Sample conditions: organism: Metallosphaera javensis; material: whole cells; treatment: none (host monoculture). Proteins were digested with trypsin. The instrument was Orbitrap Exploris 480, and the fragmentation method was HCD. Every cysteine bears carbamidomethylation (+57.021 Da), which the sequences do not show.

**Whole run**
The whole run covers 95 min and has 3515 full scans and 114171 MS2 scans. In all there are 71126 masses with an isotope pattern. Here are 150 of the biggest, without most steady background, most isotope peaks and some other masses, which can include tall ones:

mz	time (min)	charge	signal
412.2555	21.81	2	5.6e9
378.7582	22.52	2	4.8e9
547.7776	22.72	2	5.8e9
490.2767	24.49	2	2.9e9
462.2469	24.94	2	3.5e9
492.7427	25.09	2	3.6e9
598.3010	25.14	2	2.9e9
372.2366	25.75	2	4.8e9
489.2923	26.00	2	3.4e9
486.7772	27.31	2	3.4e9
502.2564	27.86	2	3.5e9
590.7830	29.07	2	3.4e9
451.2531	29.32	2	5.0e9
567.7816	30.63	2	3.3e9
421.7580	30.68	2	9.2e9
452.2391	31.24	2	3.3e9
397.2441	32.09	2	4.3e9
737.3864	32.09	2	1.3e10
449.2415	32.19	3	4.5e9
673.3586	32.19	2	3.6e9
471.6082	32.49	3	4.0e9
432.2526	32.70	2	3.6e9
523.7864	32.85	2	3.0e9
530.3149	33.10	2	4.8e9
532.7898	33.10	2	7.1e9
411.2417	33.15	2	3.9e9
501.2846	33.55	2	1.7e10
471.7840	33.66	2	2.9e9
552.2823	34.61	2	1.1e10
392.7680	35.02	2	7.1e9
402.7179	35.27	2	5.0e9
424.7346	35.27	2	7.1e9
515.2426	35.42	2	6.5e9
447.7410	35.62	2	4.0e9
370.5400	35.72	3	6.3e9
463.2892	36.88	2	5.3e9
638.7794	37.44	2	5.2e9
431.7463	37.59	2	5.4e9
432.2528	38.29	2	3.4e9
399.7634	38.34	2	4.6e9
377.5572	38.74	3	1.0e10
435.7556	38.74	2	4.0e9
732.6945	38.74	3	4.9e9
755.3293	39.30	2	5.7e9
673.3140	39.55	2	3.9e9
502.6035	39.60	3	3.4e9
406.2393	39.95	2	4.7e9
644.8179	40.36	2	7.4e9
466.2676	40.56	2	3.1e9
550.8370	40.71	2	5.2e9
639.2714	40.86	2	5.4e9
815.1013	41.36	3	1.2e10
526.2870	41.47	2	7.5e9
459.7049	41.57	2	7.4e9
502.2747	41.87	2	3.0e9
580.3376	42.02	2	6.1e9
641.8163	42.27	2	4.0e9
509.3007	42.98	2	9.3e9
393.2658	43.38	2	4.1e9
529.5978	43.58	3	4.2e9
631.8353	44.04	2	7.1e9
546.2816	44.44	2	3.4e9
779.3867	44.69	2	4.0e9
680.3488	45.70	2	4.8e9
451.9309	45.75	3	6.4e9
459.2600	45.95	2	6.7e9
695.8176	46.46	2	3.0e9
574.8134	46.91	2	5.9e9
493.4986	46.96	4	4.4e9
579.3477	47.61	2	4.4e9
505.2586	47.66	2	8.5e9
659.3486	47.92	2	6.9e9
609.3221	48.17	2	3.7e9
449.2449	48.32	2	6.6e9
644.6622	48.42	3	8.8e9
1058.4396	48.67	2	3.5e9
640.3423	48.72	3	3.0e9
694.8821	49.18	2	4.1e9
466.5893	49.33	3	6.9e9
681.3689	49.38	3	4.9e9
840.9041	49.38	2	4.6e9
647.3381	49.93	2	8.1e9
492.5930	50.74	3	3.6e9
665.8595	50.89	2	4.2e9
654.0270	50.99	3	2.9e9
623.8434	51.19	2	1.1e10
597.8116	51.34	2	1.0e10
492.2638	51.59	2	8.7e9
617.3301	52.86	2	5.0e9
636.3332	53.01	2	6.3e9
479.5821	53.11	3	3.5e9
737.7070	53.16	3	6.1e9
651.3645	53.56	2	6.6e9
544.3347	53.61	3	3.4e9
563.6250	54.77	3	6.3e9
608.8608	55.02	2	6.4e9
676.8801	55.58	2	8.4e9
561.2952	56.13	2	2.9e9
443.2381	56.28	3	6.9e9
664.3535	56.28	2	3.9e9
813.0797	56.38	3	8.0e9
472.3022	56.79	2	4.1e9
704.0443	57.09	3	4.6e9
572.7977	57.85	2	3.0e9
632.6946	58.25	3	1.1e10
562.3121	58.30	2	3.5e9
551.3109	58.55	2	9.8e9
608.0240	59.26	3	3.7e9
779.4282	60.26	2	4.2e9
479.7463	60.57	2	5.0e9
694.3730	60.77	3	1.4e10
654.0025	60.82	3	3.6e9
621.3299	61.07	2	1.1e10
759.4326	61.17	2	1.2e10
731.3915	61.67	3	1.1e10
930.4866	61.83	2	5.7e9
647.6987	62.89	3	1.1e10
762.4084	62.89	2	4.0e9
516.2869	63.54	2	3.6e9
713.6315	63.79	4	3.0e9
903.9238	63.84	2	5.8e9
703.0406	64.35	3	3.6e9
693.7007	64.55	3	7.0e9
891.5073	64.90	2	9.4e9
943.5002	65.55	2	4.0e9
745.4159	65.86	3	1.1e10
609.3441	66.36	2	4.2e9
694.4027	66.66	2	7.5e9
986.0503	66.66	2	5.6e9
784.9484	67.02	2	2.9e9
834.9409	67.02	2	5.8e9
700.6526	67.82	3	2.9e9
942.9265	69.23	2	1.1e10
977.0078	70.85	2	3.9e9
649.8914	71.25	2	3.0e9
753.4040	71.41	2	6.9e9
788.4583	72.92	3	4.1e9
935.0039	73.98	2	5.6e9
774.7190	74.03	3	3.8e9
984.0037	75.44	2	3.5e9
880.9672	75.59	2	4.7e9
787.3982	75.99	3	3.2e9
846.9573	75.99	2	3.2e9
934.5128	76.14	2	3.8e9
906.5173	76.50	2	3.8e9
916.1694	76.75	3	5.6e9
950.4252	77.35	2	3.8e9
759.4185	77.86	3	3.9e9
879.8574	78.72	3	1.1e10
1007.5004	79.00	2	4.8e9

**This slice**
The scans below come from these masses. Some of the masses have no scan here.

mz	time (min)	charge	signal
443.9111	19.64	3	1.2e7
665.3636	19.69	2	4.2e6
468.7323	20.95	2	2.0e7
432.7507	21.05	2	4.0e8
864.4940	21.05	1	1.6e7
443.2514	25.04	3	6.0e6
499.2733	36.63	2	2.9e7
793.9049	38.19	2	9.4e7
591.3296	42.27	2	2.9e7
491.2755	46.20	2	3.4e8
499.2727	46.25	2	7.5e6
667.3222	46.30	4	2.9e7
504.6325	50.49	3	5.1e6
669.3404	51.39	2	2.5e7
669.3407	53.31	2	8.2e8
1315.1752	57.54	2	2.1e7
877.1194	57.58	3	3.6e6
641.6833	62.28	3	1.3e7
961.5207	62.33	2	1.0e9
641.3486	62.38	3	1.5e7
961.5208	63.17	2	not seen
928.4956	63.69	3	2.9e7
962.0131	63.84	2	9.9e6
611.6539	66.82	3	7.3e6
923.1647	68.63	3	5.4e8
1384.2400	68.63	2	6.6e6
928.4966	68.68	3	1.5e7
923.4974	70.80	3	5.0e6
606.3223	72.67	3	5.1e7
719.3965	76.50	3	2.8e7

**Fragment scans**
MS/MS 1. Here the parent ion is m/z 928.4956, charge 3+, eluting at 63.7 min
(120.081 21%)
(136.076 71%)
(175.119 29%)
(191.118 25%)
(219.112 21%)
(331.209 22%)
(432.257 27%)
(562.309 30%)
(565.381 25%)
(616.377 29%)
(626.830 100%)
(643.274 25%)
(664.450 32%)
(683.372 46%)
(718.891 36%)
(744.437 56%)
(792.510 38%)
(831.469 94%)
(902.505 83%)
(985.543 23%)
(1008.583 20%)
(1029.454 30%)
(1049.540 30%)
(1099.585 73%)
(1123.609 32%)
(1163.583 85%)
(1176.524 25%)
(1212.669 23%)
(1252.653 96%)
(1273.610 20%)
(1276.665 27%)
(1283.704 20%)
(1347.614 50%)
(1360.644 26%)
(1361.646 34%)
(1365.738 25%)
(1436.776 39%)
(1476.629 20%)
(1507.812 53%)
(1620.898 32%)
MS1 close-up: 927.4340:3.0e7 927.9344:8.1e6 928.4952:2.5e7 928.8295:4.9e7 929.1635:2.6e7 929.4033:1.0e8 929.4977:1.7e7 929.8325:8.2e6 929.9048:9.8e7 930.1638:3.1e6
Possible identities:
#1 RPIVVVQSEDELAAINM(ox)ASGAALTGVR (0.99)
What each peak is:
| m/z | ion |
|---|---|
| 626.830 | b11 2+ |
| 1252.653 | b11 |
| 831.469 | y9 |
| 1163.583 | y12 |
| 902.505 | y10 |
| 1099.585 | y12-CH4SO |
| 744.437 | y8 |
| 1507.812 | b14 |
| 683.372 | b12 2+ |
| 1436.776 | b13 |
| 792.510 | b7 |
| 718.891 | b13 2+ |
| 1620.898 | b15 |
| 664.450 | b6 |
| 1123.609 | b10 |
| 562.309 | b10 2+ |
| 1049.540 | y11 |
| 616.377 | y6 |
| 175.119 | y1 |
| 1276.665 | y13 |
| 432.257 | y4 |
| 565.381 | b5 |
| 1365.738 | b12 |
| 1212.669 | y13-CH4SO |
| 985.543 | y11-CH4SO |
| 331.209 | y3 |
| 1008.583 | b9 |
| 1283.704 | y14-CH4SO |
Another precursor seems to contribute: AFYEGNFDATVSDYMK (2+, m/z 929.40): b2 219.112, y5 643.274, y9 1029.454, y10 1176.524, y13 1476.629

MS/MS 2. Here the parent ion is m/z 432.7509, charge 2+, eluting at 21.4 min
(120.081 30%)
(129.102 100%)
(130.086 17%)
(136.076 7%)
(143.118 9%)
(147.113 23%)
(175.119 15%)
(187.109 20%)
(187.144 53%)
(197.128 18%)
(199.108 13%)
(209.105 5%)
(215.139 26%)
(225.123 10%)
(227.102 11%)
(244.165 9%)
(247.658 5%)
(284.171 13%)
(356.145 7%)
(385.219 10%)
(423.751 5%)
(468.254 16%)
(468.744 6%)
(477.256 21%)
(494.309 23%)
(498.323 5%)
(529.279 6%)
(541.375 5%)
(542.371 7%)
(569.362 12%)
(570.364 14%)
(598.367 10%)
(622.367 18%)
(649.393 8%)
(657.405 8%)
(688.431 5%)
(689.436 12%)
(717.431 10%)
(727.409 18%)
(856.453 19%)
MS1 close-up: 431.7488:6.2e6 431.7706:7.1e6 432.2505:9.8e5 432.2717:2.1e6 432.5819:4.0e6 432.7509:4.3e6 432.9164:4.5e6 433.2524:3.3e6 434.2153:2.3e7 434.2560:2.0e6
Possible identities:
#1 ELGAPIHK (0.99)
What each peak is:
| m/z | ion |
|---|---|
| 129.102 | y1-H2O |
| 215.139 | a2 |
| 147.113 | y1 |
| 494.309 | y4 |
| 622.367 | y6 |
| 130.086 | y1-NH3 |
| 284.171 | y2 |
| 225.123 | b2-H2O |
| 247.658 | y4 2+ |

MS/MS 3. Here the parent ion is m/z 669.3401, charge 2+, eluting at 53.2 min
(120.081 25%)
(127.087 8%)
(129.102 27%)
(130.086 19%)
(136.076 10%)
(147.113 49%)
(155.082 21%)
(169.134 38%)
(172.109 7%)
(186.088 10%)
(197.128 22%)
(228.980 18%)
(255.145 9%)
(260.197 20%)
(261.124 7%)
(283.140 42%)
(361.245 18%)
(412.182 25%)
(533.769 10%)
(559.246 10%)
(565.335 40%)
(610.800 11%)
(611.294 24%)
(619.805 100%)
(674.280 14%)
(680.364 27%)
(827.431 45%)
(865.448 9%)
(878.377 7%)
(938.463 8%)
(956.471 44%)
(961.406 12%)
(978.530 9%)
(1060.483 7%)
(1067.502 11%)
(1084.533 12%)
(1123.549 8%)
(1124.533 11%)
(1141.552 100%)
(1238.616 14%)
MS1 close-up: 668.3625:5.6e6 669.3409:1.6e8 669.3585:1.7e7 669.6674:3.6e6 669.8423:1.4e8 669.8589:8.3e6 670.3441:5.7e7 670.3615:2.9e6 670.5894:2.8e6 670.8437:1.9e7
Possible identities:
#1 VPGQEFDGFTLK (0.99)
What each peak is:
| m/z | ion |
|---|---|
| 619.805 | y11 2+ |
| 1141.552 | y10 |
| 147.113 | y1 |
| 827.431 | y7 |
| 956.471 | y8 |
| 283.140 | int PGQ |
| 565.335 | y5 |
| 169.134 | a2 |
| 129.102 | y1-H2O |
| 680.364 | y6 |
| 120.081 | imm(F) |
| 412.182 | int PGQE |
| 611.294 | y11-NH3 2+ |
| 197.128 | b2 |
| 155.082 | int PG |
| 260.197 | y2 |
| 130.086 | y1-NH3 |
| 361.245 | y3 |
| 1238.616 | y11 |
| 674.280 | int PGQEFD |
| 1084.533 | y9 |
| 1067.502 | y9-NH3 |
| 1124.533 | y10-NH3 |
| 610.800 | y11-H2O 2+ |
| 533.769 | y9-H2O 2+ |
| 186.088 | int GQ |
| 938.463 | y8-H2O |
| 1123.549 | y10-H2O |
| 127.087 | int PG-CO |
| 1060.483 | b10-H2O |

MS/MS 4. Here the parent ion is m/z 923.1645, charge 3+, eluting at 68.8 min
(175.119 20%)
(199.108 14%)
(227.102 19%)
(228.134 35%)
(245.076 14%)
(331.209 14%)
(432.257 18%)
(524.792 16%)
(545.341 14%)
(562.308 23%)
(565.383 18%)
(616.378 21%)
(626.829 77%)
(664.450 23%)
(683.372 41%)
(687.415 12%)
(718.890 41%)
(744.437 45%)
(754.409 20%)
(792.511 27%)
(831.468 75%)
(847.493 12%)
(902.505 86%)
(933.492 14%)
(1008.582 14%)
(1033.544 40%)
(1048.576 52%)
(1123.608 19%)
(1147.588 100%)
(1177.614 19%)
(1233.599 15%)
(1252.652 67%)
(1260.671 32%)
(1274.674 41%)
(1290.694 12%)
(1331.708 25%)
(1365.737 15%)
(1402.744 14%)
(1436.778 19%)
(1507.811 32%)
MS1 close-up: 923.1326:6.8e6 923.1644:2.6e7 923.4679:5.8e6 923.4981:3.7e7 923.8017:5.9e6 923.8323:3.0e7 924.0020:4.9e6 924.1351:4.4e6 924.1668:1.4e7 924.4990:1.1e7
Relative to scan 1, this peptide measures about 15.99 Da lighter. Shared peaks include that scan's b14, y1, y3, y4, y6, y8, y9 and y10. Moved by the same mass: that scan's y11 to 1033.544, y12 to 1147.588, y13 to 1260.671.
Possible identities:
#1 RPIVVVQSEDELAAINMASGAALTGVR (0.99)
What each peak is:
| m/z | ion |
|---|---|
| 1147.588 | y12 |
| 902.505 | y10 |
| 626.829 | b11 2+ |
| 831.468 | y9 |
| 1252.652 | b11 |
| 744.437 | y8 |
| 683.372 | b12 2+ |
| 718.890 | b13 2+ |
| 1033.544 | y11 |
| 228.134 | int VQ |
| 1260.671 | y13 |
| 1507.811 | b14 |
| 792.511 | b7 |
| 1331.708 | y14 |
| 562.308 | b10 2+ |
| 664.450 | b6 |
| 616.378 | y6 |
| 175.119 | y1 |
| 754.409 | b14 2+ |
| 1123.608 | b10 |
| 1436.778 | b13 |
| 565.383 | b5 |
| 432.257 | y4 |
| 1365.737 | b12 |
| 331.209 | y3 |
| 933.492 | b17 2+ |
| 545.341 | y5 |
| 1402.744 | y15 |
| 1008.582 | b9 |
| 245.076 | int ED |
| 687.415 | y7 |

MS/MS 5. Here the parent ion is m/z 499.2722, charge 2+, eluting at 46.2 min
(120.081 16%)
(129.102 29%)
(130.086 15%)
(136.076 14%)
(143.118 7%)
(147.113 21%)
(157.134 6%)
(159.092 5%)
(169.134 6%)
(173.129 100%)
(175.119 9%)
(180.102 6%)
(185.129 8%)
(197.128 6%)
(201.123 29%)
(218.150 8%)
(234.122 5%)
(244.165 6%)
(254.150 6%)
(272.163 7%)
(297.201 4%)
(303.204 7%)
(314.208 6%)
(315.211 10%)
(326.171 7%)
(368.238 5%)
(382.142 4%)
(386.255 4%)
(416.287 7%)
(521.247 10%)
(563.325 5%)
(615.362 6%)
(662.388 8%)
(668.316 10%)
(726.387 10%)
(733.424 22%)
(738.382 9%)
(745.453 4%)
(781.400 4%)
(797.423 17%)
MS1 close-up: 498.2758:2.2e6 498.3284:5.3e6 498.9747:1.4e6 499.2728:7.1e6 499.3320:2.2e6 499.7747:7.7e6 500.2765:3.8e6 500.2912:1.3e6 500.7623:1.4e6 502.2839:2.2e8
Possible identities:
#1 SLAYM(ox)IGVK (0.99)
What each peak is:
| m/z | ion |
|---|---|
| 173.129 | a2 |
| 201.123 | b2 |
| 129.102 | y1-H2O |
| 733.424 | y7-CH4SO |
| 147.113 | y1 |
| 797.423 | y7 |
| 130.086 | y1-NH3 |
| 136.076 | imm(Y) |
| 726.387 | y6 |
| 185.129 | int LA |
| 662.388 | y6-CH4SO |
| 416.287 | y4 |
| 303.204 | y3 |
| 272.163 | b3 |
| 157.134 | int LA-CO |
| 254.150 | b3-H2O |
| 244.165 | a3 |
| 563.325 | y5 |
| 382.142 | int AYM(ox) |

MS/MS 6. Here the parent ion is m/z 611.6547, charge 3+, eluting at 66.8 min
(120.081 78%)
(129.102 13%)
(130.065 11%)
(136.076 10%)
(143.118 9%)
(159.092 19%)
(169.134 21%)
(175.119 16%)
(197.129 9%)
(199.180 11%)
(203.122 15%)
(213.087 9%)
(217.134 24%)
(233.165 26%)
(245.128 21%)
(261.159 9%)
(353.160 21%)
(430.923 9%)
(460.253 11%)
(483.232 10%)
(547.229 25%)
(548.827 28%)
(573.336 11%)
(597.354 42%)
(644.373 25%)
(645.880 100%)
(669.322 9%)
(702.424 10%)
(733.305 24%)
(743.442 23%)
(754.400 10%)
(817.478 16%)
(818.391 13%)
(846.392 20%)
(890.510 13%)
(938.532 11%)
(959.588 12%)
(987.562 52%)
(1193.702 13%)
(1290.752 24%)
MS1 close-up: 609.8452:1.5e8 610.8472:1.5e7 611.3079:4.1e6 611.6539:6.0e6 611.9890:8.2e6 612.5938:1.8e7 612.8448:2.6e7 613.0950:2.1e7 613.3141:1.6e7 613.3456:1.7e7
Possible identities:
#1 RAGM(ox)DWIPFVAIAGE(me)R(me) (0.85)
What each peak is:
| m/z | ion |
|---|---|
| 120.081 | imm(F) |
| 987.562 | y9 |
| 644.373 | y6 |
| 547.229 | b5 |
| 733.305 | b6 |
| 743.442 | y7 |
| 846.392 | b7 |
| 159.092 | imm(W) |
| 890.510 | y8 |
| 460.253 | y4 |
| 573.336 | y5 |
| 483.232 | b5-CH4SO |

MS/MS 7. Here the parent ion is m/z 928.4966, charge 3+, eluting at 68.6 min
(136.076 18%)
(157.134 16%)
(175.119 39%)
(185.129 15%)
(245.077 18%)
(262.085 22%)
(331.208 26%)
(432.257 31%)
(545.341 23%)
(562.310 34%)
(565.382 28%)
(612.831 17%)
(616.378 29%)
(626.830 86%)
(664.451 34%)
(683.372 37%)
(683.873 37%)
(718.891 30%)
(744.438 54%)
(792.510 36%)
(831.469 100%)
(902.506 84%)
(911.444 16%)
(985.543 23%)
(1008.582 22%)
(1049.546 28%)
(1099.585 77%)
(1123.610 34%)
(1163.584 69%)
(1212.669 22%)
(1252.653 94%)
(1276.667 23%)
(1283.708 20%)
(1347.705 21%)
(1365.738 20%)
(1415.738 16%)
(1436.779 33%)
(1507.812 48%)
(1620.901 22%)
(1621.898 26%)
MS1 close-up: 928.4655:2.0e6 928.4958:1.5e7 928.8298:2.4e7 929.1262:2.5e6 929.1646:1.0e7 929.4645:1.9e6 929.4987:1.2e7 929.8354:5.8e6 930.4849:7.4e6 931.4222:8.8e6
The same precursor as scan 1, but 5 min later. Recurring here: scan 1's y4, y6, y8, y9, y10, y11, y12 and y13.
Possible identities:
#1 RPIVVVQSEDELAAINM(ox)ASGAALTGVR (0.99)
What each peak is:
| m/z | ion |
|---|---|
| 831.469 | y9 |
| 1252.653 | b11 |
| 626.830 | b11 2+ |
| 902.506 | y10 |
| 1099.585 | y12-CH4SO |
| 1163.584 | y12 |
| 744.438 | y8 |
| 1507.812 | b14 |
| 175.119 | y1 |
| 683.873 | b12 2+ M+1 |
| 683.372 | b12 2+ |
| 792.510 | b7 |
| 1123.610 | b10 |
| 664.451 | b6 |
| 562.310 | b10 2+ |
| 1436.779 | b13 |
| 432.257 | y4 |
| 718.891 | b13 2+ |
| 616.378 | y6 |
| 565.382 | b5 |
| 1049.546 | y11 |
| 331.208 | y3 |
| 1621.898 | b15 M+1 |
| 545.341 | y5 |
| 985.543 | y11-CH4SO |
| 1276.667 | y13 |
| 1008.582 | b9 |
| 1212.669 | y13-CH4SO |
| 1620.901 | b15 |
| 262.085 | int NM(ox) |
| 1347.705 | y14 |
| 1365.738 | b12 |
| 1283.708 | y14-CH4SO |
| 245.077 | int ED |
| 157.134 | int LA-CO |
| 185.129 | int LA |

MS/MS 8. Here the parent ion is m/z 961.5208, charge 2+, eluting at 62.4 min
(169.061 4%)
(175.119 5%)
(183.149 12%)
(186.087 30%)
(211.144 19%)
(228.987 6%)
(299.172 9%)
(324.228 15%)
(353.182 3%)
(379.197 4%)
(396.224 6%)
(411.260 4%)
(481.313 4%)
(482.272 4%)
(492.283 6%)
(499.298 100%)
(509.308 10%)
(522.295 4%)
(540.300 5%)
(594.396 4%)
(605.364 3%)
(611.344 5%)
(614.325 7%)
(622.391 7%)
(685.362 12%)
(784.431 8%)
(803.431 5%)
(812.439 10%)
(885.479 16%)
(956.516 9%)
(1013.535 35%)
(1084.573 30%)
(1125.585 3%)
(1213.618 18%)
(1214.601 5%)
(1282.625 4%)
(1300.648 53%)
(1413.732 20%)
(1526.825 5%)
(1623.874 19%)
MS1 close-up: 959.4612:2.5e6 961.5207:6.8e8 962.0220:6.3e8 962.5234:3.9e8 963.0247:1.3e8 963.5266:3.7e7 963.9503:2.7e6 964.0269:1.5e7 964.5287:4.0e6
Possible identities:
#1 ANLPLLSEAGATVADPQVR (0.99)
What each peak is:
| m/z | ion |
|---|---|
| 499.298 | y4 |
| 1300.648 | y13 |
| 1013.535 | y10 |
| 1084.573 | y11 |
| 186.087 | b2 |
| 1413.732 | y14 |
| 1623.874 | y16 |
| 211.144 | int LP |
| 1213.618 | y12 |
| 885.479 | y8 |
| 324.228 | int LPL |
| 183.149 | int LP-CO |
| 685.362 | y6 |
| 812.439 | y16 2+ |
| 509.308 | b5 |
| 299.172 | b3 |
| 956.516 | y9 |
| 784.431 | y7 |
| 622.391 | b6 |
| 614.325 | y5 |
| 492.283 | b5-NH3 |
| 396.224 | b4 |
| 175.119 | y1 |
| 1526.825 | y15 |
| 803.431 | y16-H2O 2+ |
| 540.300 | int PLLSE |
| 594.396 | a6 |
| 481.313 | a5 |
| 169.061 | b2-NH3 |
| 411.260 | int PLLS |
| 482.272 | y4-NH3 |
| 379.197 | b4-NH3 |
| 605.364 | b6-NH3 |

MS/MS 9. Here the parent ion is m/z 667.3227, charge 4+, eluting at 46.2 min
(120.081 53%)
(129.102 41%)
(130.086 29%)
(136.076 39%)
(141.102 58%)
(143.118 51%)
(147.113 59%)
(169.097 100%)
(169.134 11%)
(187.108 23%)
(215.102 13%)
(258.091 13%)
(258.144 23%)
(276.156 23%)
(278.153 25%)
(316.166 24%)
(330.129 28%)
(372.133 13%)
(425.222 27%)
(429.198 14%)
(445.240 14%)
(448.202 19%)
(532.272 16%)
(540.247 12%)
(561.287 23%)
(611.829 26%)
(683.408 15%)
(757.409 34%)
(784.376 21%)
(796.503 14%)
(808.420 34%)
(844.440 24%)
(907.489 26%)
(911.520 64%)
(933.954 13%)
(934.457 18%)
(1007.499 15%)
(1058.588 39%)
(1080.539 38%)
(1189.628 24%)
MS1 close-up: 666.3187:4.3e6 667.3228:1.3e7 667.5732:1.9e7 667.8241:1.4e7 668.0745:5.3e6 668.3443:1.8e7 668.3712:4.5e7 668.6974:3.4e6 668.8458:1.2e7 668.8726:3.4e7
Possible identities:
#1 PAFPCNLSINHEAAHYSPVIGDEK (0.90)
What each peak is:
| m/z | ion |
|---|---|
| 169.097 | b2 |
| 147.113 | y1 |
| 141.102 | a2 |
| 120.081 | imm(F) |
| 129.102 | y1-H2O |
| 136.076 | imm(Y) |
| 757.409 | y7 |
| 130.086 | y1-NH3 |
| 844.440 | y8 |
| 316.166 | b3 |
| 276.156 | y2 |
| 561.287 | y5 |
| 258.144 | y2-H2O |
| 784.376 | y21 3+ |
| 448.202 | y4 |
| 934.457 | y17 2+ M+1 |
| 1007.499 | y9 |
| 258.091 | int PC |
| 372.133 | int PCN |
| 933.954 | y17 2+ |

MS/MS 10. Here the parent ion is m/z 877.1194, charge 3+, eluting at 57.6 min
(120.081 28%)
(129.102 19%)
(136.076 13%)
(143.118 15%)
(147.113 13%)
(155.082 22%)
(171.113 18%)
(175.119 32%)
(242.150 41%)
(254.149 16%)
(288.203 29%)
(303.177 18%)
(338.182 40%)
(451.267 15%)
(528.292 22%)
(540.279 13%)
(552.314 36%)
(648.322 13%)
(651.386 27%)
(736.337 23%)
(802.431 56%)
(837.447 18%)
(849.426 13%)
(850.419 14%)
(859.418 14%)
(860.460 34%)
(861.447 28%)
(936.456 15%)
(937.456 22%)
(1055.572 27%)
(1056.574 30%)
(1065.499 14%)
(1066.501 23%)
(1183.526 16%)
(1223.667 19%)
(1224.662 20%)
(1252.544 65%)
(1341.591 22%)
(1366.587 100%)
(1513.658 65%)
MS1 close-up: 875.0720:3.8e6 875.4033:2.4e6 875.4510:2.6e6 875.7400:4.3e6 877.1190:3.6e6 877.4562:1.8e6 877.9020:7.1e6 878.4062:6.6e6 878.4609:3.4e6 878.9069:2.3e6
Possible identities:
#1 ISNPQPDNQIGLEPAPGVPSSDVIGK (0.60)
What each peak is:
| m/z | ion |
|---|---|
| 802.431 | y8 |
| 1056.574 | y11 M+1 |
| 1055.572 | y11 |
| 528.292 | y11 2+ |
| 1224.662 | y13 M+1 |
| 129.102 | y1-H2O |
| 1223.667 | y13 |
| 540.279 | b5 |
| 147.113 | y1 |

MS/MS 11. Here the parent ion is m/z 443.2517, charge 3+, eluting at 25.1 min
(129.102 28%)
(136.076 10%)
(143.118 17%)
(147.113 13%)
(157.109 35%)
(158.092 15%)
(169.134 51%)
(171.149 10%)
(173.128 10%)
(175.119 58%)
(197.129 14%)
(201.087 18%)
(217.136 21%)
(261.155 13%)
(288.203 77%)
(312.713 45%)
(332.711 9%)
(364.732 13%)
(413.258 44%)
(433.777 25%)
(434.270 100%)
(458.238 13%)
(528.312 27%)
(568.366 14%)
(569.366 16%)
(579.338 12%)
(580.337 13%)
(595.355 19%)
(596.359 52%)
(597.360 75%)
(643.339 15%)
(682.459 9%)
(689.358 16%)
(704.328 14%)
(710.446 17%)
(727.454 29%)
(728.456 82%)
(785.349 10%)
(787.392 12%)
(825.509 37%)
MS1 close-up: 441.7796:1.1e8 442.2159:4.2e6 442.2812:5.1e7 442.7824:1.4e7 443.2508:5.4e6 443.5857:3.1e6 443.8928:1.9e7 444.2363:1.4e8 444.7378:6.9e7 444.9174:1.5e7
Possible identities: unassigned

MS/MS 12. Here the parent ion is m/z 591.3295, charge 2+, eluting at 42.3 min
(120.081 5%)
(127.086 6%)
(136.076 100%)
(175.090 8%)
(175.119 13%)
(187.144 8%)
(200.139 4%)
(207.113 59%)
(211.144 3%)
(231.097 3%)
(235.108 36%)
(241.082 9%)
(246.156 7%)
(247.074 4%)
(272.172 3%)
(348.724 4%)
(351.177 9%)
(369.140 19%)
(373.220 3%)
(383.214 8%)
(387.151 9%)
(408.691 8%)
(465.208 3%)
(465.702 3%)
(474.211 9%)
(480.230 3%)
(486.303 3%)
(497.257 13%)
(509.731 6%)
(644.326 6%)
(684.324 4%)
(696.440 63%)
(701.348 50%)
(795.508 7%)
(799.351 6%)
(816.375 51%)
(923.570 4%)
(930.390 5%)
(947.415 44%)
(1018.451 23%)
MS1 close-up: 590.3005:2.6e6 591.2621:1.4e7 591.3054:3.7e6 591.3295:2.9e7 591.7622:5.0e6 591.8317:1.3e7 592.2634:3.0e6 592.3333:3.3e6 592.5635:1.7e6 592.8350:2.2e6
Possible identities:
#1 EEQVPLITPR (0.99)
What each peak is:
| m/z | ion |
|---|---|
| 696.440 | y6 |
| 369.140 | b3-H2O |
| 175.119 | y1 |
| 241.082 | b2-H2O |
| 387.151 | b3 |
| 795.508 | y7 |
| 923.570 | y8 |
| 348.724 | y6 2+ |
| 486.303 | y4 |
| 231.097 | a2 |
| 272.172 | y2 |
| 373.220 | y3 |

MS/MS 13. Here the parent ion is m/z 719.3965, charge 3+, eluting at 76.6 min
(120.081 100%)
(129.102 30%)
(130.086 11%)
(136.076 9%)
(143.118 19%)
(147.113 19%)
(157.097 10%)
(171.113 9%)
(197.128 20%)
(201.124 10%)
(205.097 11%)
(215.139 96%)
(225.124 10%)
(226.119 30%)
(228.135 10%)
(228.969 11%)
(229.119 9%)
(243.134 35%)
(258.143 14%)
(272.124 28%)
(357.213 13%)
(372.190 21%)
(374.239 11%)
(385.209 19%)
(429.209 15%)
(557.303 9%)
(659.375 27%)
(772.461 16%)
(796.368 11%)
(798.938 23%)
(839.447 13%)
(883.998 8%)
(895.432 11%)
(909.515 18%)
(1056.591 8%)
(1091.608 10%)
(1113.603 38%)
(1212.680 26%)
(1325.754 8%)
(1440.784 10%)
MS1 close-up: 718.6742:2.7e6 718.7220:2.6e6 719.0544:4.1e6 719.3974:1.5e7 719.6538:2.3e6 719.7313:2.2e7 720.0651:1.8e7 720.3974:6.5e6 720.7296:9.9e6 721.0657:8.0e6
Possible identities:
#1 ELFGIGVDIVGFHIGLDVQK (0.99)
What each peak is:
| m/z | ion |
|---|---|
| 120.081 | imm(F) |
| 215.139 | a2 |
| 1113.603 | y10 |
| 243.134 | b2 |
| 129.102 | y1-H2O |
| 272.124 | int GVD |
| 659.375 | y6 |
| 1212.680 | y11 |
| 798.938 | y15 2+ |
| 372.190 | b3-H2O |
| 147.113 | y1 |
| 385.209 | int IGVD |
| 143.118 | int GI-CO |
| 909.515 | y8 |
| 772.461 | y7 |
| 429.209 | b4-H2O |
| 258.143 | y2-NH3 |
| 357.213 | y3-NH3 |
| 205.097 | int FG |
| 130.086 | y1-NH3 |
| 374.239 | y3 |
| 201.124 | int DI-CO |
| 1440.784 | y13 |
| 157.097 | int GV |
| 228.135 | int VQ |
| 225.124 | b2-H2O |
| 557.303 | y10 2+ |
| 229.119 | int DI |
| 171.113 | int GI |
| 1056.591 | y9 |
| 1325.754 | y12 |
| 883.998 | y17 2+ |

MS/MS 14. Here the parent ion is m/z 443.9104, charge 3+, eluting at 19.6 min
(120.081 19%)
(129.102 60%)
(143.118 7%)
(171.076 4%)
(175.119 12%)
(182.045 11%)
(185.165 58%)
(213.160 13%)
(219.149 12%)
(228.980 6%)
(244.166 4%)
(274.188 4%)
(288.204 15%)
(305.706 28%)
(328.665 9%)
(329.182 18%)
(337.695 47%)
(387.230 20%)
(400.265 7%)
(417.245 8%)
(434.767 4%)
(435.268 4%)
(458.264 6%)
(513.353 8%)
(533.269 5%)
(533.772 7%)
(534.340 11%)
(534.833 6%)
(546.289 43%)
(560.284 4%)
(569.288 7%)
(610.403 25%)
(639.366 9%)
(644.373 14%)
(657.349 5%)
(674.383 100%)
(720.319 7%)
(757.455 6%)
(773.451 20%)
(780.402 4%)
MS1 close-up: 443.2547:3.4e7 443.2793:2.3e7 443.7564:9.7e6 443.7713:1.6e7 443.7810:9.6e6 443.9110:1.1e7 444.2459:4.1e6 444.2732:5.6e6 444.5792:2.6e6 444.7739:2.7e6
Possible identities:
#1 EM(ox)TKVDPIRPK (0.90)
What each peak is:
| m/z | ion |
|---|---|
| 129.102 | y1-H2O |
| 305.706 | y5 2+ |
| 610.403 | y5 |
| 513.353 | y4 |
| 400.265 | y3 |
| 720.319 | b6 |
| 244.166 | y2 |

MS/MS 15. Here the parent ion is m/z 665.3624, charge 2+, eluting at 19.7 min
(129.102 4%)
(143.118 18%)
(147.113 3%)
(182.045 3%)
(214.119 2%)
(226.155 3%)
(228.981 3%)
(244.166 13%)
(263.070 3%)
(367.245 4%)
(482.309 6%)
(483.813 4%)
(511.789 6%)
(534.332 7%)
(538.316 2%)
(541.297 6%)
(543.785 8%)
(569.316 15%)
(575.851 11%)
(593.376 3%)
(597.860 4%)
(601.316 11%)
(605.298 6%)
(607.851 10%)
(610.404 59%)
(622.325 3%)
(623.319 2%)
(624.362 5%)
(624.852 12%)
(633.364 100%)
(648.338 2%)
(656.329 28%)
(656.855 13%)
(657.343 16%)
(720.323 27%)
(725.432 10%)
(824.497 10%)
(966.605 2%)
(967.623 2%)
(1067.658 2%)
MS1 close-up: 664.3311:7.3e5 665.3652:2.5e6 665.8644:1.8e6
Same neutral mass as scan 14, at another charge and at about the same time. The peaks in common include that scan's b6, y2 and y5.
Possible identities:
#1 EM(ox)TKVDPIRPK (0.99)
What each peak is:
| m/z | ion |
|---|---|
| 633.364 | precursor-CH4SO 2+ |
| 610.404 | y5 |
| 656.329 | b6-CH4SO |
| 720.323 | b6 |
| 244.166 | y2 |
| 656.855 | precursor-NH3 2+ |
| 725.432 | y6 |
| 824.497 | y7 |
| 543.785 | b9 2+ |
| 541.297 | b5-CH4SO |
| 605.298 | b5 |
| 367.245 | int PIR |
| 129.102 | y1-H2O |
| 226.155 | y2-H2O |
| 147.113 | y1 |
| 593.376 | y5-NH3 |

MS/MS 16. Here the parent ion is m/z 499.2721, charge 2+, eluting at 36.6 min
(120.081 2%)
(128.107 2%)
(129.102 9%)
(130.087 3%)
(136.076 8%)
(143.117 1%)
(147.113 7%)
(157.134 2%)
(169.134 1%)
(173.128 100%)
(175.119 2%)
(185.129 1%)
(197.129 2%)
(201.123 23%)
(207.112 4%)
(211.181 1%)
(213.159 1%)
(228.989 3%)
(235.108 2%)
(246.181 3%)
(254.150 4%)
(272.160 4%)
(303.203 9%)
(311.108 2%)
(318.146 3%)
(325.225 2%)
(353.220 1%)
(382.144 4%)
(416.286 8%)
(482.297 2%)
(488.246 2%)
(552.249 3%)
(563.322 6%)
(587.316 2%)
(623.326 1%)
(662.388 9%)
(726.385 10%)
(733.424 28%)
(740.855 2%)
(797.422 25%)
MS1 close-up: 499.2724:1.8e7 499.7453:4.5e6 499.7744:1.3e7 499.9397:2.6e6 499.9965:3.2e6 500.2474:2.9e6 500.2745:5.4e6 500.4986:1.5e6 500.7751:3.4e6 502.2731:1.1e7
Same precursor as scan 5, but 10 min earlier. Recurring here: that scan's b2, b3, y1, y3, y4, y5, y6 and y7.
Possible identities:
#1 SLAYM(ox)IGVK (0.99)
What each peak is:
| m/z | ion |
|---|---|
| 173.128 | a2 |
| 733.424 | y7-CH4SO |
| 797.422 | y7 |
| 201.123 | b2 |
| 726.385 | y6 |
| 303.203 | y3 |
| 129.102 | y1-H2O |
| 662.388 | y6-CH4SO |
| 136.076 | imm(Y) |
| 416.286 | y4 |
| 147.113 | y1 |
| 563.322 | y5 |
| 254.150 | b3-H2O |
| 272.160 | b3 |
| 382.144 | int AYM(ox) |
| 207.112 | int AY-CO |
| 246.181 | y2 |
| 130.087 | y1-NH3 |
| 318.146 | int M(ox)IG |
| 157.134 | int LA-CO |
| 311.108 | int YM(ox) |
| 235.108 | int AY |
| 185.129 | int LA |

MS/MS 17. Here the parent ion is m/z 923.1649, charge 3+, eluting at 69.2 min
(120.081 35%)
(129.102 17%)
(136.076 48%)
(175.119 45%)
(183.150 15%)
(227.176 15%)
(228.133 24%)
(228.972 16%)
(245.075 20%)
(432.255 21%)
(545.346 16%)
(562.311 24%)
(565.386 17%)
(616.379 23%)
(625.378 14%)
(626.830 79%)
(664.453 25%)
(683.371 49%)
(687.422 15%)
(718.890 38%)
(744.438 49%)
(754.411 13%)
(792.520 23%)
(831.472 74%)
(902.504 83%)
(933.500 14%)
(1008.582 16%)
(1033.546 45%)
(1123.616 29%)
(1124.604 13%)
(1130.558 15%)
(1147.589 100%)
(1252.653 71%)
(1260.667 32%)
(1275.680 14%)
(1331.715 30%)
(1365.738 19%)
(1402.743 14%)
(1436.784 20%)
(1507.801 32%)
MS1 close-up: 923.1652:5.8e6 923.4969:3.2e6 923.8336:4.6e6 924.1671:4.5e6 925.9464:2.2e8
The same precursor as scan 4 and at about the same time. The peaks in common include scan 4's y8, y9, y10, y11, y12, y13, y14 and y15.
Possible identities:
#1 RPIVVVQSEDELAAINMASGAALTGVR (0.99)
What each peak is:
| m/z | ion |
|---|---|
| 1147.589 | y12 |
| 902.504 | y10 |
| 626.830 | b11 2+ |
| 831.472 | y9 |
| 1252.653 | b11 |
| 683.371 | b12 2+ |
| 744.438 | y8 |
| 1033.546 | y11 |
| 175.119 | y1 |
| 718.890 | b13 2+ |
| 1260.667 | y13 |
| 1507.801 | b14 |
| 1331.715 | y14 |
| 1123.616 | b10 |
| 664.453 | b6 |
| 228.133 | int VQ |
| 562.311 | b10 2+ |
| 792.520 | b7 |
| 616.379 | y6 |
| 432.255 | y4 |
| 1436.784 | b13 |
| 245.075 | int ED |
| 1365.738 | b12 |
| 565.386 | b5 |
| 1008.582 | b9 |
| 545.346 | y5 |
| 1130.558 | y12-NH3 |
| 687.422 | y7 |
| 933.500 | b17 2+ |
| 1402.743 | y15 |
| 754.411 | b14 2+ |

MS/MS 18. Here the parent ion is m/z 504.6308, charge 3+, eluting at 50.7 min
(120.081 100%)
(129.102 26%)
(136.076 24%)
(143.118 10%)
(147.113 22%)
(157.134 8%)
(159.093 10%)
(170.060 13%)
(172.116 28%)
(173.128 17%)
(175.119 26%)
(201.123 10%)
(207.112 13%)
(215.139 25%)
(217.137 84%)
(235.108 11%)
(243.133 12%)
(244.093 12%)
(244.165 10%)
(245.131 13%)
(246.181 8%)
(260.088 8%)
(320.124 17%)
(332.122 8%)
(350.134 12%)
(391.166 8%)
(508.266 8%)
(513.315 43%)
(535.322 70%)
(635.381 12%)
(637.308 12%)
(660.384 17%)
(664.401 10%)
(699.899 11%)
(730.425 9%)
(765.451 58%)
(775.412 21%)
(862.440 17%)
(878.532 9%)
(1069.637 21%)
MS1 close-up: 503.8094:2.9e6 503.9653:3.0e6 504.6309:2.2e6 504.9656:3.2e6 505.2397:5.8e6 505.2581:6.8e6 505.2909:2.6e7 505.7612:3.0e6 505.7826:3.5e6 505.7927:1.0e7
Possible identities: no confident match

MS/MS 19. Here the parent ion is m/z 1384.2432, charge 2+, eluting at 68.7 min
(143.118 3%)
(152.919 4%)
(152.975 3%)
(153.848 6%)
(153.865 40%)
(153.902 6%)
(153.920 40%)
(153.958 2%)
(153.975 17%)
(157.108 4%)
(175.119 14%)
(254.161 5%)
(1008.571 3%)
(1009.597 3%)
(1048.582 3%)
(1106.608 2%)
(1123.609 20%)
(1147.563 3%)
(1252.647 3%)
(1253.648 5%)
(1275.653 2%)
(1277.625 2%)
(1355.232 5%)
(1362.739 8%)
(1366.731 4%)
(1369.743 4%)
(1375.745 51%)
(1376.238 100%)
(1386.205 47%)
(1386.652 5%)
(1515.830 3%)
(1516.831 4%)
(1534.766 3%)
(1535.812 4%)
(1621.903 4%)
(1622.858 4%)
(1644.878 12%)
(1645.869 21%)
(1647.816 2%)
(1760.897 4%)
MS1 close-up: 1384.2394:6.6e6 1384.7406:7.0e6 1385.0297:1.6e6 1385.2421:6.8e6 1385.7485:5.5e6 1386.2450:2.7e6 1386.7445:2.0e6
The same neutral mass as scan 4, at another charge and at about the same time. The peaks in common include scan 4's b10, b11 and y1.
Possible identities:
#1 RPIVVVQSEDELAAINMASGAALTGVR (0.60)
What each peak is:
| m/z | ion |
|---|---|
| 1645.869 | y17 M+1 |
| 1123.609 | b10 |
| 175.119 | y1 |
| 1644.878 | y17 |
| 254.161 | b2 |
| 157.108 | y1-H2O |
| 1516.831 | y16 M+1 |
| 1515.830 | y16 |
| 1252.647 | b11 |

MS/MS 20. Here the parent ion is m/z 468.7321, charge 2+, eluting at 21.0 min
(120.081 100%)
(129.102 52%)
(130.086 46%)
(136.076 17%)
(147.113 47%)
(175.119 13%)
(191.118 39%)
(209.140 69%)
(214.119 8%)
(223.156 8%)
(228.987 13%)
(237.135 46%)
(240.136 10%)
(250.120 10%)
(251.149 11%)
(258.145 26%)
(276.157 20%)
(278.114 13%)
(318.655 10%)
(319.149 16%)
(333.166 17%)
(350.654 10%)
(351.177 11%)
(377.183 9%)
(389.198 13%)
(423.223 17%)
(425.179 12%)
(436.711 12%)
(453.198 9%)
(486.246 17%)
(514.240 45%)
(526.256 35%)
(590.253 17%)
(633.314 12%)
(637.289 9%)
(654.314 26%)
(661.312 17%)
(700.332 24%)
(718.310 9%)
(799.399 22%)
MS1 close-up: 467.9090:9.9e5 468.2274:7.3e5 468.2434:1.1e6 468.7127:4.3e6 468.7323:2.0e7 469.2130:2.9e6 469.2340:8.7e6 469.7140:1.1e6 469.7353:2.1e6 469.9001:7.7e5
Possible identities:
#1 HVNYFEK (0.99)
What each peak is:
| m/z | ion |
|---|---|
| 120.081 | imm(F) |
| 209.140 | a2 |
| 129.102 | y1-H2O |
| 147.113 | y1 |
| 130.086 | y1-NH3 |
| 237.135 | b2 |
| 514.240 | b4 |
| 258.145 | y2-H2O |
| 700.332 | y5 |
| 799.399 | y6 |
| 276.157 | y2 |
| 661.312 | b5 |
| 423.223 | y3 |
| 486.246 | a4 |
| 136.076 | imm(Y) |
| 333.166 | b3-H2O |
| 278.114 | int NY |
| 633.314 | a5 |
| 351.177 | b3 |
| 250.120 | int NY-CO |
| 377.183 | int VNY |
| 214.119 | int VN |

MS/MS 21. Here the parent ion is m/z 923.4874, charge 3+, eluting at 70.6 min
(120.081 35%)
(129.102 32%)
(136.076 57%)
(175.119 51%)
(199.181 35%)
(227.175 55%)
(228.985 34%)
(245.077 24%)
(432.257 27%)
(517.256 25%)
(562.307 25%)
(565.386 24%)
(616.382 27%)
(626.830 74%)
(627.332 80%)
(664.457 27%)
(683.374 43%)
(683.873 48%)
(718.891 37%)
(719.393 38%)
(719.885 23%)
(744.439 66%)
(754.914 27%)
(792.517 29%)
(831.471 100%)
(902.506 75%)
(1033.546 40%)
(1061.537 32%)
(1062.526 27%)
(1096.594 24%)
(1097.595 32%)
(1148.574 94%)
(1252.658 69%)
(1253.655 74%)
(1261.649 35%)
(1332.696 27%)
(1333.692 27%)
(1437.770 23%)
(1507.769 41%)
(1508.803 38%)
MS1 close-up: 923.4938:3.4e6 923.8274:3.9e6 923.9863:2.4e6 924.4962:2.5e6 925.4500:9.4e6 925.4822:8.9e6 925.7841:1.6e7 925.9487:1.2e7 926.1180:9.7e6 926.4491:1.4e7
Compared with scan 17, the neutral mass is about 0.97 Da heavier. The peaks in common include that scan's b13 2+, y1, y4, y6, y8, y9, y10 and y11. Moved by the same mass: scan 17's y12 to 1148.574, y13 to 1261.649, y14 to 1332.696.
Possible identities:
#1 RPIVVVQSEDELAAIN(deam)MASGAALTGVR (0.98)
What each peak is:
| m/z | ion |
|---|---|
| 831.471 | y9 |
| 1148.574 | y12 |
| 627.332 | b11 2+ M+1 |
| 902.506 | y10 |
| 1253.655 | b11 M+1 |
| 626.830 | b11 2+ |
| 1252.658 | b11 |
| 744.439 | y8 |
| 175.119 | y1 |
| 683.873 | b12 2+ M+1 |
| 683.374 | b12 2+ |
| 1033.546 | y11 |
| 719.393 | b13 2+ M+1 |
| 718.891 | b13 2+ |
| 1261.649 | y13 |
| 792.517 | b7 |
| 1333.692 | y14 M+1 |
| 664.457 | b6 |
| 616.382 | y6 |
| 432.257 | y4 |
| 1332.696 | y14 |
| 562.307 | b10 2+ |
| 565.386 | b5 |
| 245.077 | int ED |

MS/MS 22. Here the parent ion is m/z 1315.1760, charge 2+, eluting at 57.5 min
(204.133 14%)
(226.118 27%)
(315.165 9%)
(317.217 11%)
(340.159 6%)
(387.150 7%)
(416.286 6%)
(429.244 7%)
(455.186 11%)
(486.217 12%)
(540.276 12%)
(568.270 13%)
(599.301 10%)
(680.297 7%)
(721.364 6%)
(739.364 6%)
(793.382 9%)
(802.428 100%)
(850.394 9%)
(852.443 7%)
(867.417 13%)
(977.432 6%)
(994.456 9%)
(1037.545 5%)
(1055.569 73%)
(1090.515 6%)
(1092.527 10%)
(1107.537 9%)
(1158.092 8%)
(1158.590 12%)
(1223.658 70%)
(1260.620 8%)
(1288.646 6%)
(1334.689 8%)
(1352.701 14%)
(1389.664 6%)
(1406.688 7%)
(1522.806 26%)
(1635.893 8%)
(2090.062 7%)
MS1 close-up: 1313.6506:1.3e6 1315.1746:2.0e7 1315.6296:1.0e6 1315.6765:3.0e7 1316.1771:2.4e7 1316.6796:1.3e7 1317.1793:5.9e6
Possible identities:
#1 ISNPQPDNQIGLEPAPGVPSSDVIGK (0.90)
What each peak is:
| m/z | ion |
|---|---|
| 802.428 | y8 |
| 1055.569 | y11 |
| 1223.658 | y13 |
| 226.118 | int PQ |
| 1522.806 | y16 |
| 204.133 | y2 |
| 1352.701 | y14 |
| 568.270 | int PDNQI |
| 1158.590 | y23 2+ M+1 |
| 540.276 | b5 |
| 486.217 | int PSSDV |
| 317.217 | y3 |
| 455.186 | int QPDN |
| 599.301 | int PSSDVI |
| 315.165 | b3 |
| 994.456 | b9 |
| 1107.537 | b10 |
| 1635.893 | y17 |
| 1260.620 | b12-NH3 |
| 1334.689 | y14-H2O |
| 1158.092 | y23 2+ |
| 2090.062 | y21 |
| 1406.688 | b13 |
| 680.297 | int PQPDNQ |
| 387.150 | int PSSD |
| 977.432 | b9-NH3 |
| 1090.515 | b10-NH3 |
| 340.159 | int NPQ |
| 416.286 | y4 |
| 1389.664 | b13-NH3 |

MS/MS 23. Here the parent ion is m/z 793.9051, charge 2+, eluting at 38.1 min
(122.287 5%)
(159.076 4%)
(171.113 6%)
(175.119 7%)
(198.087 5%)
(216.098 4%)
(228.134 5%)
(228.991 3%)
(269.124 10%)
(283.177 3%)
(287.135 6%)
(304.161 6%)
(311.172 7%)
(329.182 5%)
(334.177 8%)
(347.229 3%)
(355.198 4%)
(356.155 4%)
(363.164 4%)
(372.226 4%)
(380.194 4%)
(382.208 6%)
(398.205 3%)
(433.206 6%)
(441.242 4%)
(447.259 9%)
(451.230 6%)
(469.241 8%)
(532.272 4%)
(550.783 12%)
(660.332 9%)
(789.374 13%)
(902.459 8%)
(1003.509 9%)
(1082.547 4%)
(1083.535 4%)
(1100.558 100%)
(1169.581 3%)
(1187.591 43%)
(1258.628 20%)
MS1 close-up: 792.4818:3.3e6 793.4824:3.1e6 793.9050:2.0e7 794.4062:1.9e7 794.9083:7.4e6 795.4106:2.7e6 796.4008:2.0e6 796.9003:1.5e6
Possible identities: no reliable match

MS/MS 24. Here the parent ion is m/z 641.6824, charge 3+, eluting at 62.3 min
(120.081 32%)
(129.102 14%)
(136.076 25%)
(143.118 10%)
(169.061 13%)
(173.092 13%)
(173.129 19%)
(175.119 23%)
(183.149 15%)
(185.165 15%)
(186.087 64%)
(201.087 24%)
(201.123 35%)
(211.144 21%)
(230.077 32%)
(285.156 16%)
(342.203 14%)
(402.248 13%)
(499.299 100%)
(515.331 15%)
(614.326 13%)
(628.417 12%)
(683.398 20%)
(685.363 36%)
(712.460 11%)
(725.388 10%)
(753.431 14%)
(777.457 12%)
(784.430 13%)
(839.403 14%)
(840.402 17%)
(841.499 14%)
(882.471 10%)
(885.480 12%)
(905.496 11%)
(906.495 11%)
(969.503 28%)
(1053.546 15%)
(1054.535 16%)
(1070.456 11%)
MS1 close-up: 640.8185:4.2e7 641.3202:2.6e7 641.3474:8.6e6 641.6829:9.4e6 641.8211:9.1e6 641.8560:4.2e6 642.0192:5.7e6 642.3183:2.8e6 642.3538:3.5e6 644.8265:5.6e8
Possible identities:
#1 ANLPLLSEAGATVADPQVR picked at isotope +1 (0.90)
What each peak is:
| m/z | ion |
|---|---|
| 499.299 | y4 |
| 186.087 | b2 |
| 685.363 | y6 |
| 175.119 | y1 |
| 614.326 | y5 |
| 784.430 | y7 |
| 169.061 | b2-NH3 |
| 402.248 | y3 |
| 885.480 | y8 |

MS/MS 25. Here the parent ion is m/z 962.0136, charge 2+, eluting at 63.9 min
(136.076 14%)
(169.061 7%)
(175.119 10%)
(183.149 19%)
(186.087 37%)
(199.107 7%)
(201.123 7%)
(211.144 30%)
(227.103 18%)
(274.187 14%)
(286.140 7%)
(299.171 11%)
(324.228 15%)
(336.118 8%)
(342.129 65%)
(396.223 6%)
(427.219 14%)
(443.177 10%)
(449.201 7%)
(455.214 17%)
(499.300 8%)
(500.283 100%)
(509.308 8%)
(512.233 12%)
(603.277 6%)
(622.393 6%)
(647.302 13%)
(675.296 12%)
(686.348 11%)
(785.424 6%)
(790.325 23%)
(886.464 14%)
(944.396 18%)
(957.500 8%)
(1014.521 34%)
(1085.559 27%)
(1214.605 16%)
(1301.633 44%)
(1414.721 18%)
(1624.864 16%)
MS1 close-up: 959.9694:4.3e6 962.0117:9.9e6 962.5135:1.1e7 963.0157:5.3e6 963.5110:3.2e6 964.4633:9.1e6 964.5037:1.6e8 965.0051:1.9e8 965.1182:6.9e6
Relative to scan 8, this peptide measures about 0.99 Da heavier. Recurring here: that scan's b2, b3, b4, b5, b6 and y1. Moved by the same mass: that scan's y4 to 500.283, y6 to 686.348, y8 to 886.464, y9 to 957.500, y10 to 1014.521.
Possible identities:
#1 ANLPLLSEAGATVADPQ(deam)VR (0.98)
What each peak is:
| m/z | ion |
|---|---|
| 500.283 | y4 |
| 342.129 | int DPQ(deam) |
| 1301.633 | y13 |
| 186.087 | b2 |
| 1014.521 | y10 |
| 211.144 | int LP |
| 1085.559 | y11 |
| 183.149 | int LP-CO |
| 227.103 | int PQ(deam) |
| 1414.721 | y14 |
| 1624.864 | y16 |
| 1214.605 | y12 |
| 324.228 | int LPL |
| 274.187 | y2 |
| 886.464 | y8 |
| 686.348 | y6 |
| 299.171 | b3 |
| 175.119 | y1 |
| 957.500 | y9 |
| 509.308 | b5 |
| 286.140 | int VAD |
| 199.107 | int PQ(deam)-CO |
| 169.061 | b2-NH3 |
| 201.123 | int LS |
| 396.223 | b4 |
| 622.393 | b6 |

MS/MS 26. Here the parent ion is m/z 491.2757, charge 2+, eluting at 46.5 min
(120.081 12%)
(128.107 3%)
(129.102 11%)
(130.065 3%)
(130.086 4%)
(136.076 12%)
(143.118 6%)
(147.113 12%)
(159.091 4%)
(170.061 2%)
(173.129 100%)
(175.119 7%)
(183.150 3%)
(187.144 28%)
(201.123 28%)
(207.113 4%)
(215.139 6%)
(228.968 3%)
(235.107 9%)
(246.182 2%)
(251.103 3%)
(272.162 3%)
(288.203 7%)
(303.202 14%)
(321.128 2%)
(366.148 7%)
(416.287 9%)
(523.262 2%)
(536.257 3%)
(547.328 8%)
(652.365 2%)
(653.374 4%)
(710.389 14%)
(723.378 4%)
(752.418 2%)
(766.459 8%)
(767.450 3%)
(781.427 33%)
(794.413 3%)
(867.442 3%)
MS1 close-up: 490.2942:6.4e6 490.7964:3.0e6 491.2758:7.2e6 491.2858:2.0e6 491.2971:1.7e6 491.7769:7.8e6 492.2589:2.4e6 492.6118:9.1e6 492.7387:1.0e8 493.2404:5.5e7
Compared with scan 16, the neutral mass is about 15.99 Da lighter. Shared peaks include scan 16's b2, b3, y1, y2, y3 and y4. Moved by the same mass: that scan's y5 to 547.328, y6 to 710.389, y7 to 781.427.
Possible identities:
#1 SLAYMIGVK (0.99)
What each peak is:
| m/z | ion |
|---|---|
| 173.129 | a2 |
| 781.427 | y7 |
| 201.123 | b2 |
| 303.202 | y3 |
| 710.389 | y6 |
| 136.076 | imm(Y) |
| 147.113 | y1 |
| 129.102 | y1-H2O |
| 416.287 | y4 |
| 235.107 | int AY |
| 547.328 | y5 |
| 366.148 | int AYM |
| 207.113 | int AY-CO |
| 130.086 | y1-NH3 |
| 272.162 | b3 |
| 246.182 | y2 |

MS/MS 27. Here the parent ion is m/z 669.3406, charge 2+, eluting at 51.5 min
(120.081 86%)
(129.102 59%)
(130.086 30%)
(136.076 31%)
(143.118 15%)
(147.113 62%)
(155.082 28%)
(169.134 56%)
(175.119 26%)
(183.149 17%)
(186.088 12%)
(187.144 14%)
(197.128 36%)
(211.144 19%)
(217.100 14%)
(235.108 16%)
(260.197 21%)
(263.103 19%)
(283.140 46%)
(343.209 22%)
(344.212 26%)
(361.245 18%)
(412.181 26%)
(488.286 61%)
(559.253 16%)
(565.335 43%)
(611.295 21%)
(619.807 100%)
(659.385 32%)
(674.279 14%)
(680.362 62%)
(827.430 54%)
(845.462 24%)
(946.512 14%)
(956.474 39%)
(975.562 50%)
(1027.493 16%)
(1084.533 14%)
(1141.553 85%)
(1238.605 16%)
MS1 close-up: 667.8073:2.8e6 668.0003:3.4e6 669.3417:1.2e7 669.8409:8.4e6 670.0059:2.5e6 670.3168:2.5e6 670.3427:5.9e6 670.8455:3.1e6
Same precursor as scan 3, but 2 min earlier. Recurring here: that scan's y5, y6, y7, y8, y9, y10, y11 and y11 2+.
Possible identities:
#1 VPGQEFDGFTLK (0.99)
What each peak is:
| m/z | ion |
|---|---|
| 619.807 | y11 2+ |
| 120.081 | imm(F) |
| 1141.553 | y10 |
| 680.362 | y6 |
| 147.113 | y1 |
| 129.102 | y1-H2O |
| 169.134 | a2 |
| 827.430 | y7 |
| 283.140 | int PGQ |
| 565.335 | y5 |
| 956.474 | y8 |
| 197.128 | b2 |
| 130.086 | y1-NH3 |
| 155.082 | int PG |
| 412.181 | int PGQE |
| 611.295 | y11-NH3 2+ |
| 260.197 | y2 |
| 263.103 | int FD |
| 361.245 | y3 |
| 235.108 | int FD-CO |
| 559.253 | int PGQEF |
| 1238.605 | y11 |
| 1084.533 | y9 |
| 674.279 | int PGQEFD |
| 186.088 | int GQ |

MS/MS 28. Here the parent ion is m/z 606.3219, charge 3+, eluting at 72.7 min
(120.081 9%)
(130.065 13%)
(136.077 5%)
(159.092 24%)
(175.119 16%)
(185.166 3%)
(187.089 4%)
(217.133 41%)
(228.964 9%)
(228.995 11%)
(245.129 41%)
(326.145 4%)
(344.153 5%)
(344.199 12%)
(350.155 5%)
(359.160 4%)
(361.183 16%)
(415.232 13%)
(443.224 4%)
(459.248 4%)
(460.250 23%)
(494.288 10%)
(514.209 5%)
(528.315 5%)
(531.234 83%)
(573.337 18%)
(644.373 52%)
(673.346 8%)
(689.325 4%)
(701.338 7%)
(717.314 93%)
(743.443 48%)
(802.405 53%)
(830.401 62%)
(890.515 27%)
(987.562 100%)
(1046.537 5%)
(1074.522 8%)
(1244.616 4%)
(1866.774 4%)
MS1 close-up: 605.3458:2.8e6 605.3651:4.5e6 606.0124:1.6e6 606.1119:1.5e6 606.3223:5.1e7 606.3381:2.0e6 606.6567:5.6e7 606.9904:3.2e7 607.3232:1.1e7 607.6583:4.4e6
Compared with scan 6, the neutral mass is about 16.00 Da lighter. The peaks in common include scan 6's y4, y5, y6, y7, y8 and y9. Shifted by that mass: that scan's b5 to 531.234, b6 to 717.314, b7 to 830.401.
Possible identities:
#1 RAGMDWIPFVAIAGE(me)R(me) (0.85)
What each peak is:
| m/z | ion |
|---|---|
| 987.562 | y9 |
| 717.314 | b6 |
| 531.234 | b5 |
| 830.401 | b7 |
| 802.405 | a7 |
| 644.373 | y6 |
| 743.443 | y7 |
| 217.133 | int PF-CO |
| 245.129 | int PF |
| 890.515 | y8 |
| 159.092 | imm(W) |
| 460.250 | y4 |
| 573.337 | y5 |
| 415.232 | int PFVA |
| 344.199 | int PFV |
| 494.288 | y9 2+ |
| 120.081 | imm(F) |
| 1074.522 | b9 |
| 350.155 | b6-H2O 2+ |
| 514.209 | b5-NH3 |
| 528.315 | int PFVAI |
| 689.325 | a6 |
| 359.160 | b6 2+ |
| 443.224 | y4-NH3 |
| 1244.616 | b11 |

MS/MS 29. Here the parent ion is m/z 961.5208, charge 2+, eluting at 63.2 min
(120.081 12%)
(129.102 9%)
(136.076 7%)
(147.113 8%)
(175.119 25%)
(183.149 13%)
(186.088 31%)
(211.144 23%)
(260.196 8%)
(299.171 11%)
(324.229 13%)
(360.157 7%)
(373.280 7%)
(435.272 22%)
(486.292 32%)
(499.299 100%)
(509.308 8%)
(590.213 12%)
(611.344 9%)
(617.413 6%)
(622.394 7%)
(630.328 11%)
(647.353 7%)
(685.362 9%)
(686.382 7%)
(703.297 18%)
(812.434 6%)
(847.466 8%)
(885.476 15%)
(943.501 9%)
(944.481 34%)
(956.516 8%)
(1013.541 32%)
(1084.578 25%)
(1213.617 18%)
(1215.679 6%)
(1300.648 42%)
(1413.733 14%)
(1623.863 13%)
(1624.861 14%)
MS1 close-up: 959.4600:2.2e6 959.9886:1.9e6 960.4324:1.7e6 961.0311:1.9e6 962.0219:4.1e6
The same precursor as scan 8. Shared peaks include scan 8's y9, y10, y11, y12, y13, y14, y16 and y16 2+.
Possible identities:
#1 ANLPLLSEAGATVADPQVR (0.99)
What each peak is:
| m/z | ion |
|---|---|
| 499.299 | y4 |
| 1300.648 | y13 |
| 1013.541 | y10 |
| 186.088 | b2 |
| 175.119 | y1 |
| 1084.578 | y11 |
| 211.144 | int LP |
| 1213.617 | y12 |
| 885.476 | y8 |
| 1413.733 | y14 |
| 1624.861 | y16 M+1 |
| 183.149 | int LP-CO |
| 1623.863 | y16 |
| 324.229 | int LPL |
| 299.171 | b3 |
| 611.344 | int PLLSEA |
| 685.362 | y6 |
| 509.308 | b5 |
| 956.516 | y9 |
| 622.394 | b6 |
| 812.434 | y16 2+ |

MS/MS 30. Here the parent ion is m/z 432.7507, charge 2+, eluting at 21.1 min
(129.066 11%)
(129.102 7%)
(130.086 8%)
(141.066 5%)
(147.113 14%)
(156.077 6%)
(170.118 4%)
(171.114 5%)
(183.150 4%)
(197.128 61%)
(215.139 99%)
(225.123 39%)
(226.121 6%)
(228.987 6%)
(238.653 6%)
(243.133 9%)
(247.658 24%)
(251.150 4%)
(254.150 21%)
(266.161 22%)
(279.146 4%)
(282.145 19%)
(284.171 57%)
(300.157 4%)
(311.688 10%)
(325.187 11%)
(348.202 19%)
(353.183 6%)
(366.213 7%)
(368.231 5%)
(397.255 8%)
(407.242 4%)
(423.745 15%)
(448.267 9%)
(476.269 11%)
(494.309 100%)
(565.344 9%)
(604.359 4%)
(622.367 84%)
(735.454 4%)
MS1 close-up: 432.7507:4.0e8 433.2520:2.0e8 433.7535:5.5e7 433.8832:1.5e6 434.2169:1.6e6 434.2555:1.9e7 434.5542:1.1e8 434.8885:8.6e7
Same precursor as scan 2 and at about the same time. Shared peaks include that scan's y1, y2, y4, y4 2+ and y6.
Possible identities:
#1 ELGAPIHK (0.99)
What each peak is:
| m/z | ion |
|---|---|
| 494.309 | y4 |
| 215.139 | a2 |
| 622.367 | y6 |
| 284.171 | y2 |
| 225.123 | b2-H2O |
| 247.658 | y4 2+ |
| 266.161 | y2-H2O |
| 282.145 | b3-H2O |
| 348.202 | int PIH |
| 423.745 | precursor-H2O 2+ |
| 147.113 | y1 |
| 129.066 | int GA |
| 311.688 | y6 2+ |
| 243.133 | b2 |
| 565.344 | y5 |
| 397.255 | y3 |
| 130.086 | y1-NH3 |
| 129.102 | y1-H2O |
| 353.183 | b4-H2O |
| 368.231 | y7 2+ |
| 171.114 | int LG |
| 251.150 | int IH |
| 735.454 | y7 |
| 300.157 | b3 |

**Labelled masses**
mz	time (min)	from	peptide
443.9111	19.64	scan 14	EM(ox)TKVDPIRPK
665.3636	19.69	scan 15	EM(ox)TKVDPIRPK
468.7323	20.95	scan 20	HVNYFEK
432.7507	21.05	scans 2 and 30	ELGAPIHK
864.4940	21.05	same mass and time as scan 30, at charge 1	ELGAPIHK
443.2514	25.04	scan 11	unlabelled
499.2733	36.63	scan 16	SLAYM(ox)IGVK
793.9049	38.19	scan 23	unlabelled
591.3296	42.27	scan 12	EEQVPLITPR
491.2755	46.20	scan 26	SLAYMIGVK
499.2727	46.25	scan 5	SLAYM(ox)IGVK
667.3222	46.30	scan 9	PAFPCNLSINHEAAHYSPVIGDEK
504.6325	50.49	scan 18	unlabelled
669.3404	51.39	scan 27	VPGQEFDGFTLK
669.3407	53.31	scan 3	VPGQEFDGFTLK
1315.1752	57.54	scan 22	ISNPQPDNQIGLEPAPGVPSSDVIGK
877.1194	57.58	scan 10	ISNPQPDNQIGLEPAPGVPSSDVIGK (uncertain)
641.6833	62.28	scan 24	ANLPLLSEAGATVADPQVR picked at isotope +1
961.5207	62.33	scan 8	ANLPLLSEAGATVADPQVR
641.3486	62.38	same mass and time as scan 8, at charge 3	ANLPLLSEAGATVADPQVR
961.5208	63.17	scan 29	ANLPLLSEAGATVADPQVR
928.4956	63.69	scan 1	RPIVVVQSEDELAAINM(ox)ASGAALTGVR
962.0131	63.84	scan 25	ANLPLLSEAGATVADPQ(deam)VR
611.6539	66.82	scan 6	RAGM(ox)DWIPFVAIAGE(me)R(me)
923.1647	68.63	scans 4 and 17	RPIVVVQSEDELAAINMASGAALTGVR
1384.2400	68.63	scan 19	RPIVVVQSEDELAAINMASGAALTGVR (uncertain)
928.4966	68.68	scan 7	RPIVVVQSEDELAAINM(ox)ASGAALTGVR
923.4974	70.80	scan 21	RPIVVVQSEDELAAIN(deam)MASGAALTGVR
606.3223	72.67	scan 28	RAGMDWIPFVAIAGE(me)R(me)
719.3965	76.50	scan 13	ELFGIGVDIVGFHIGLDVQK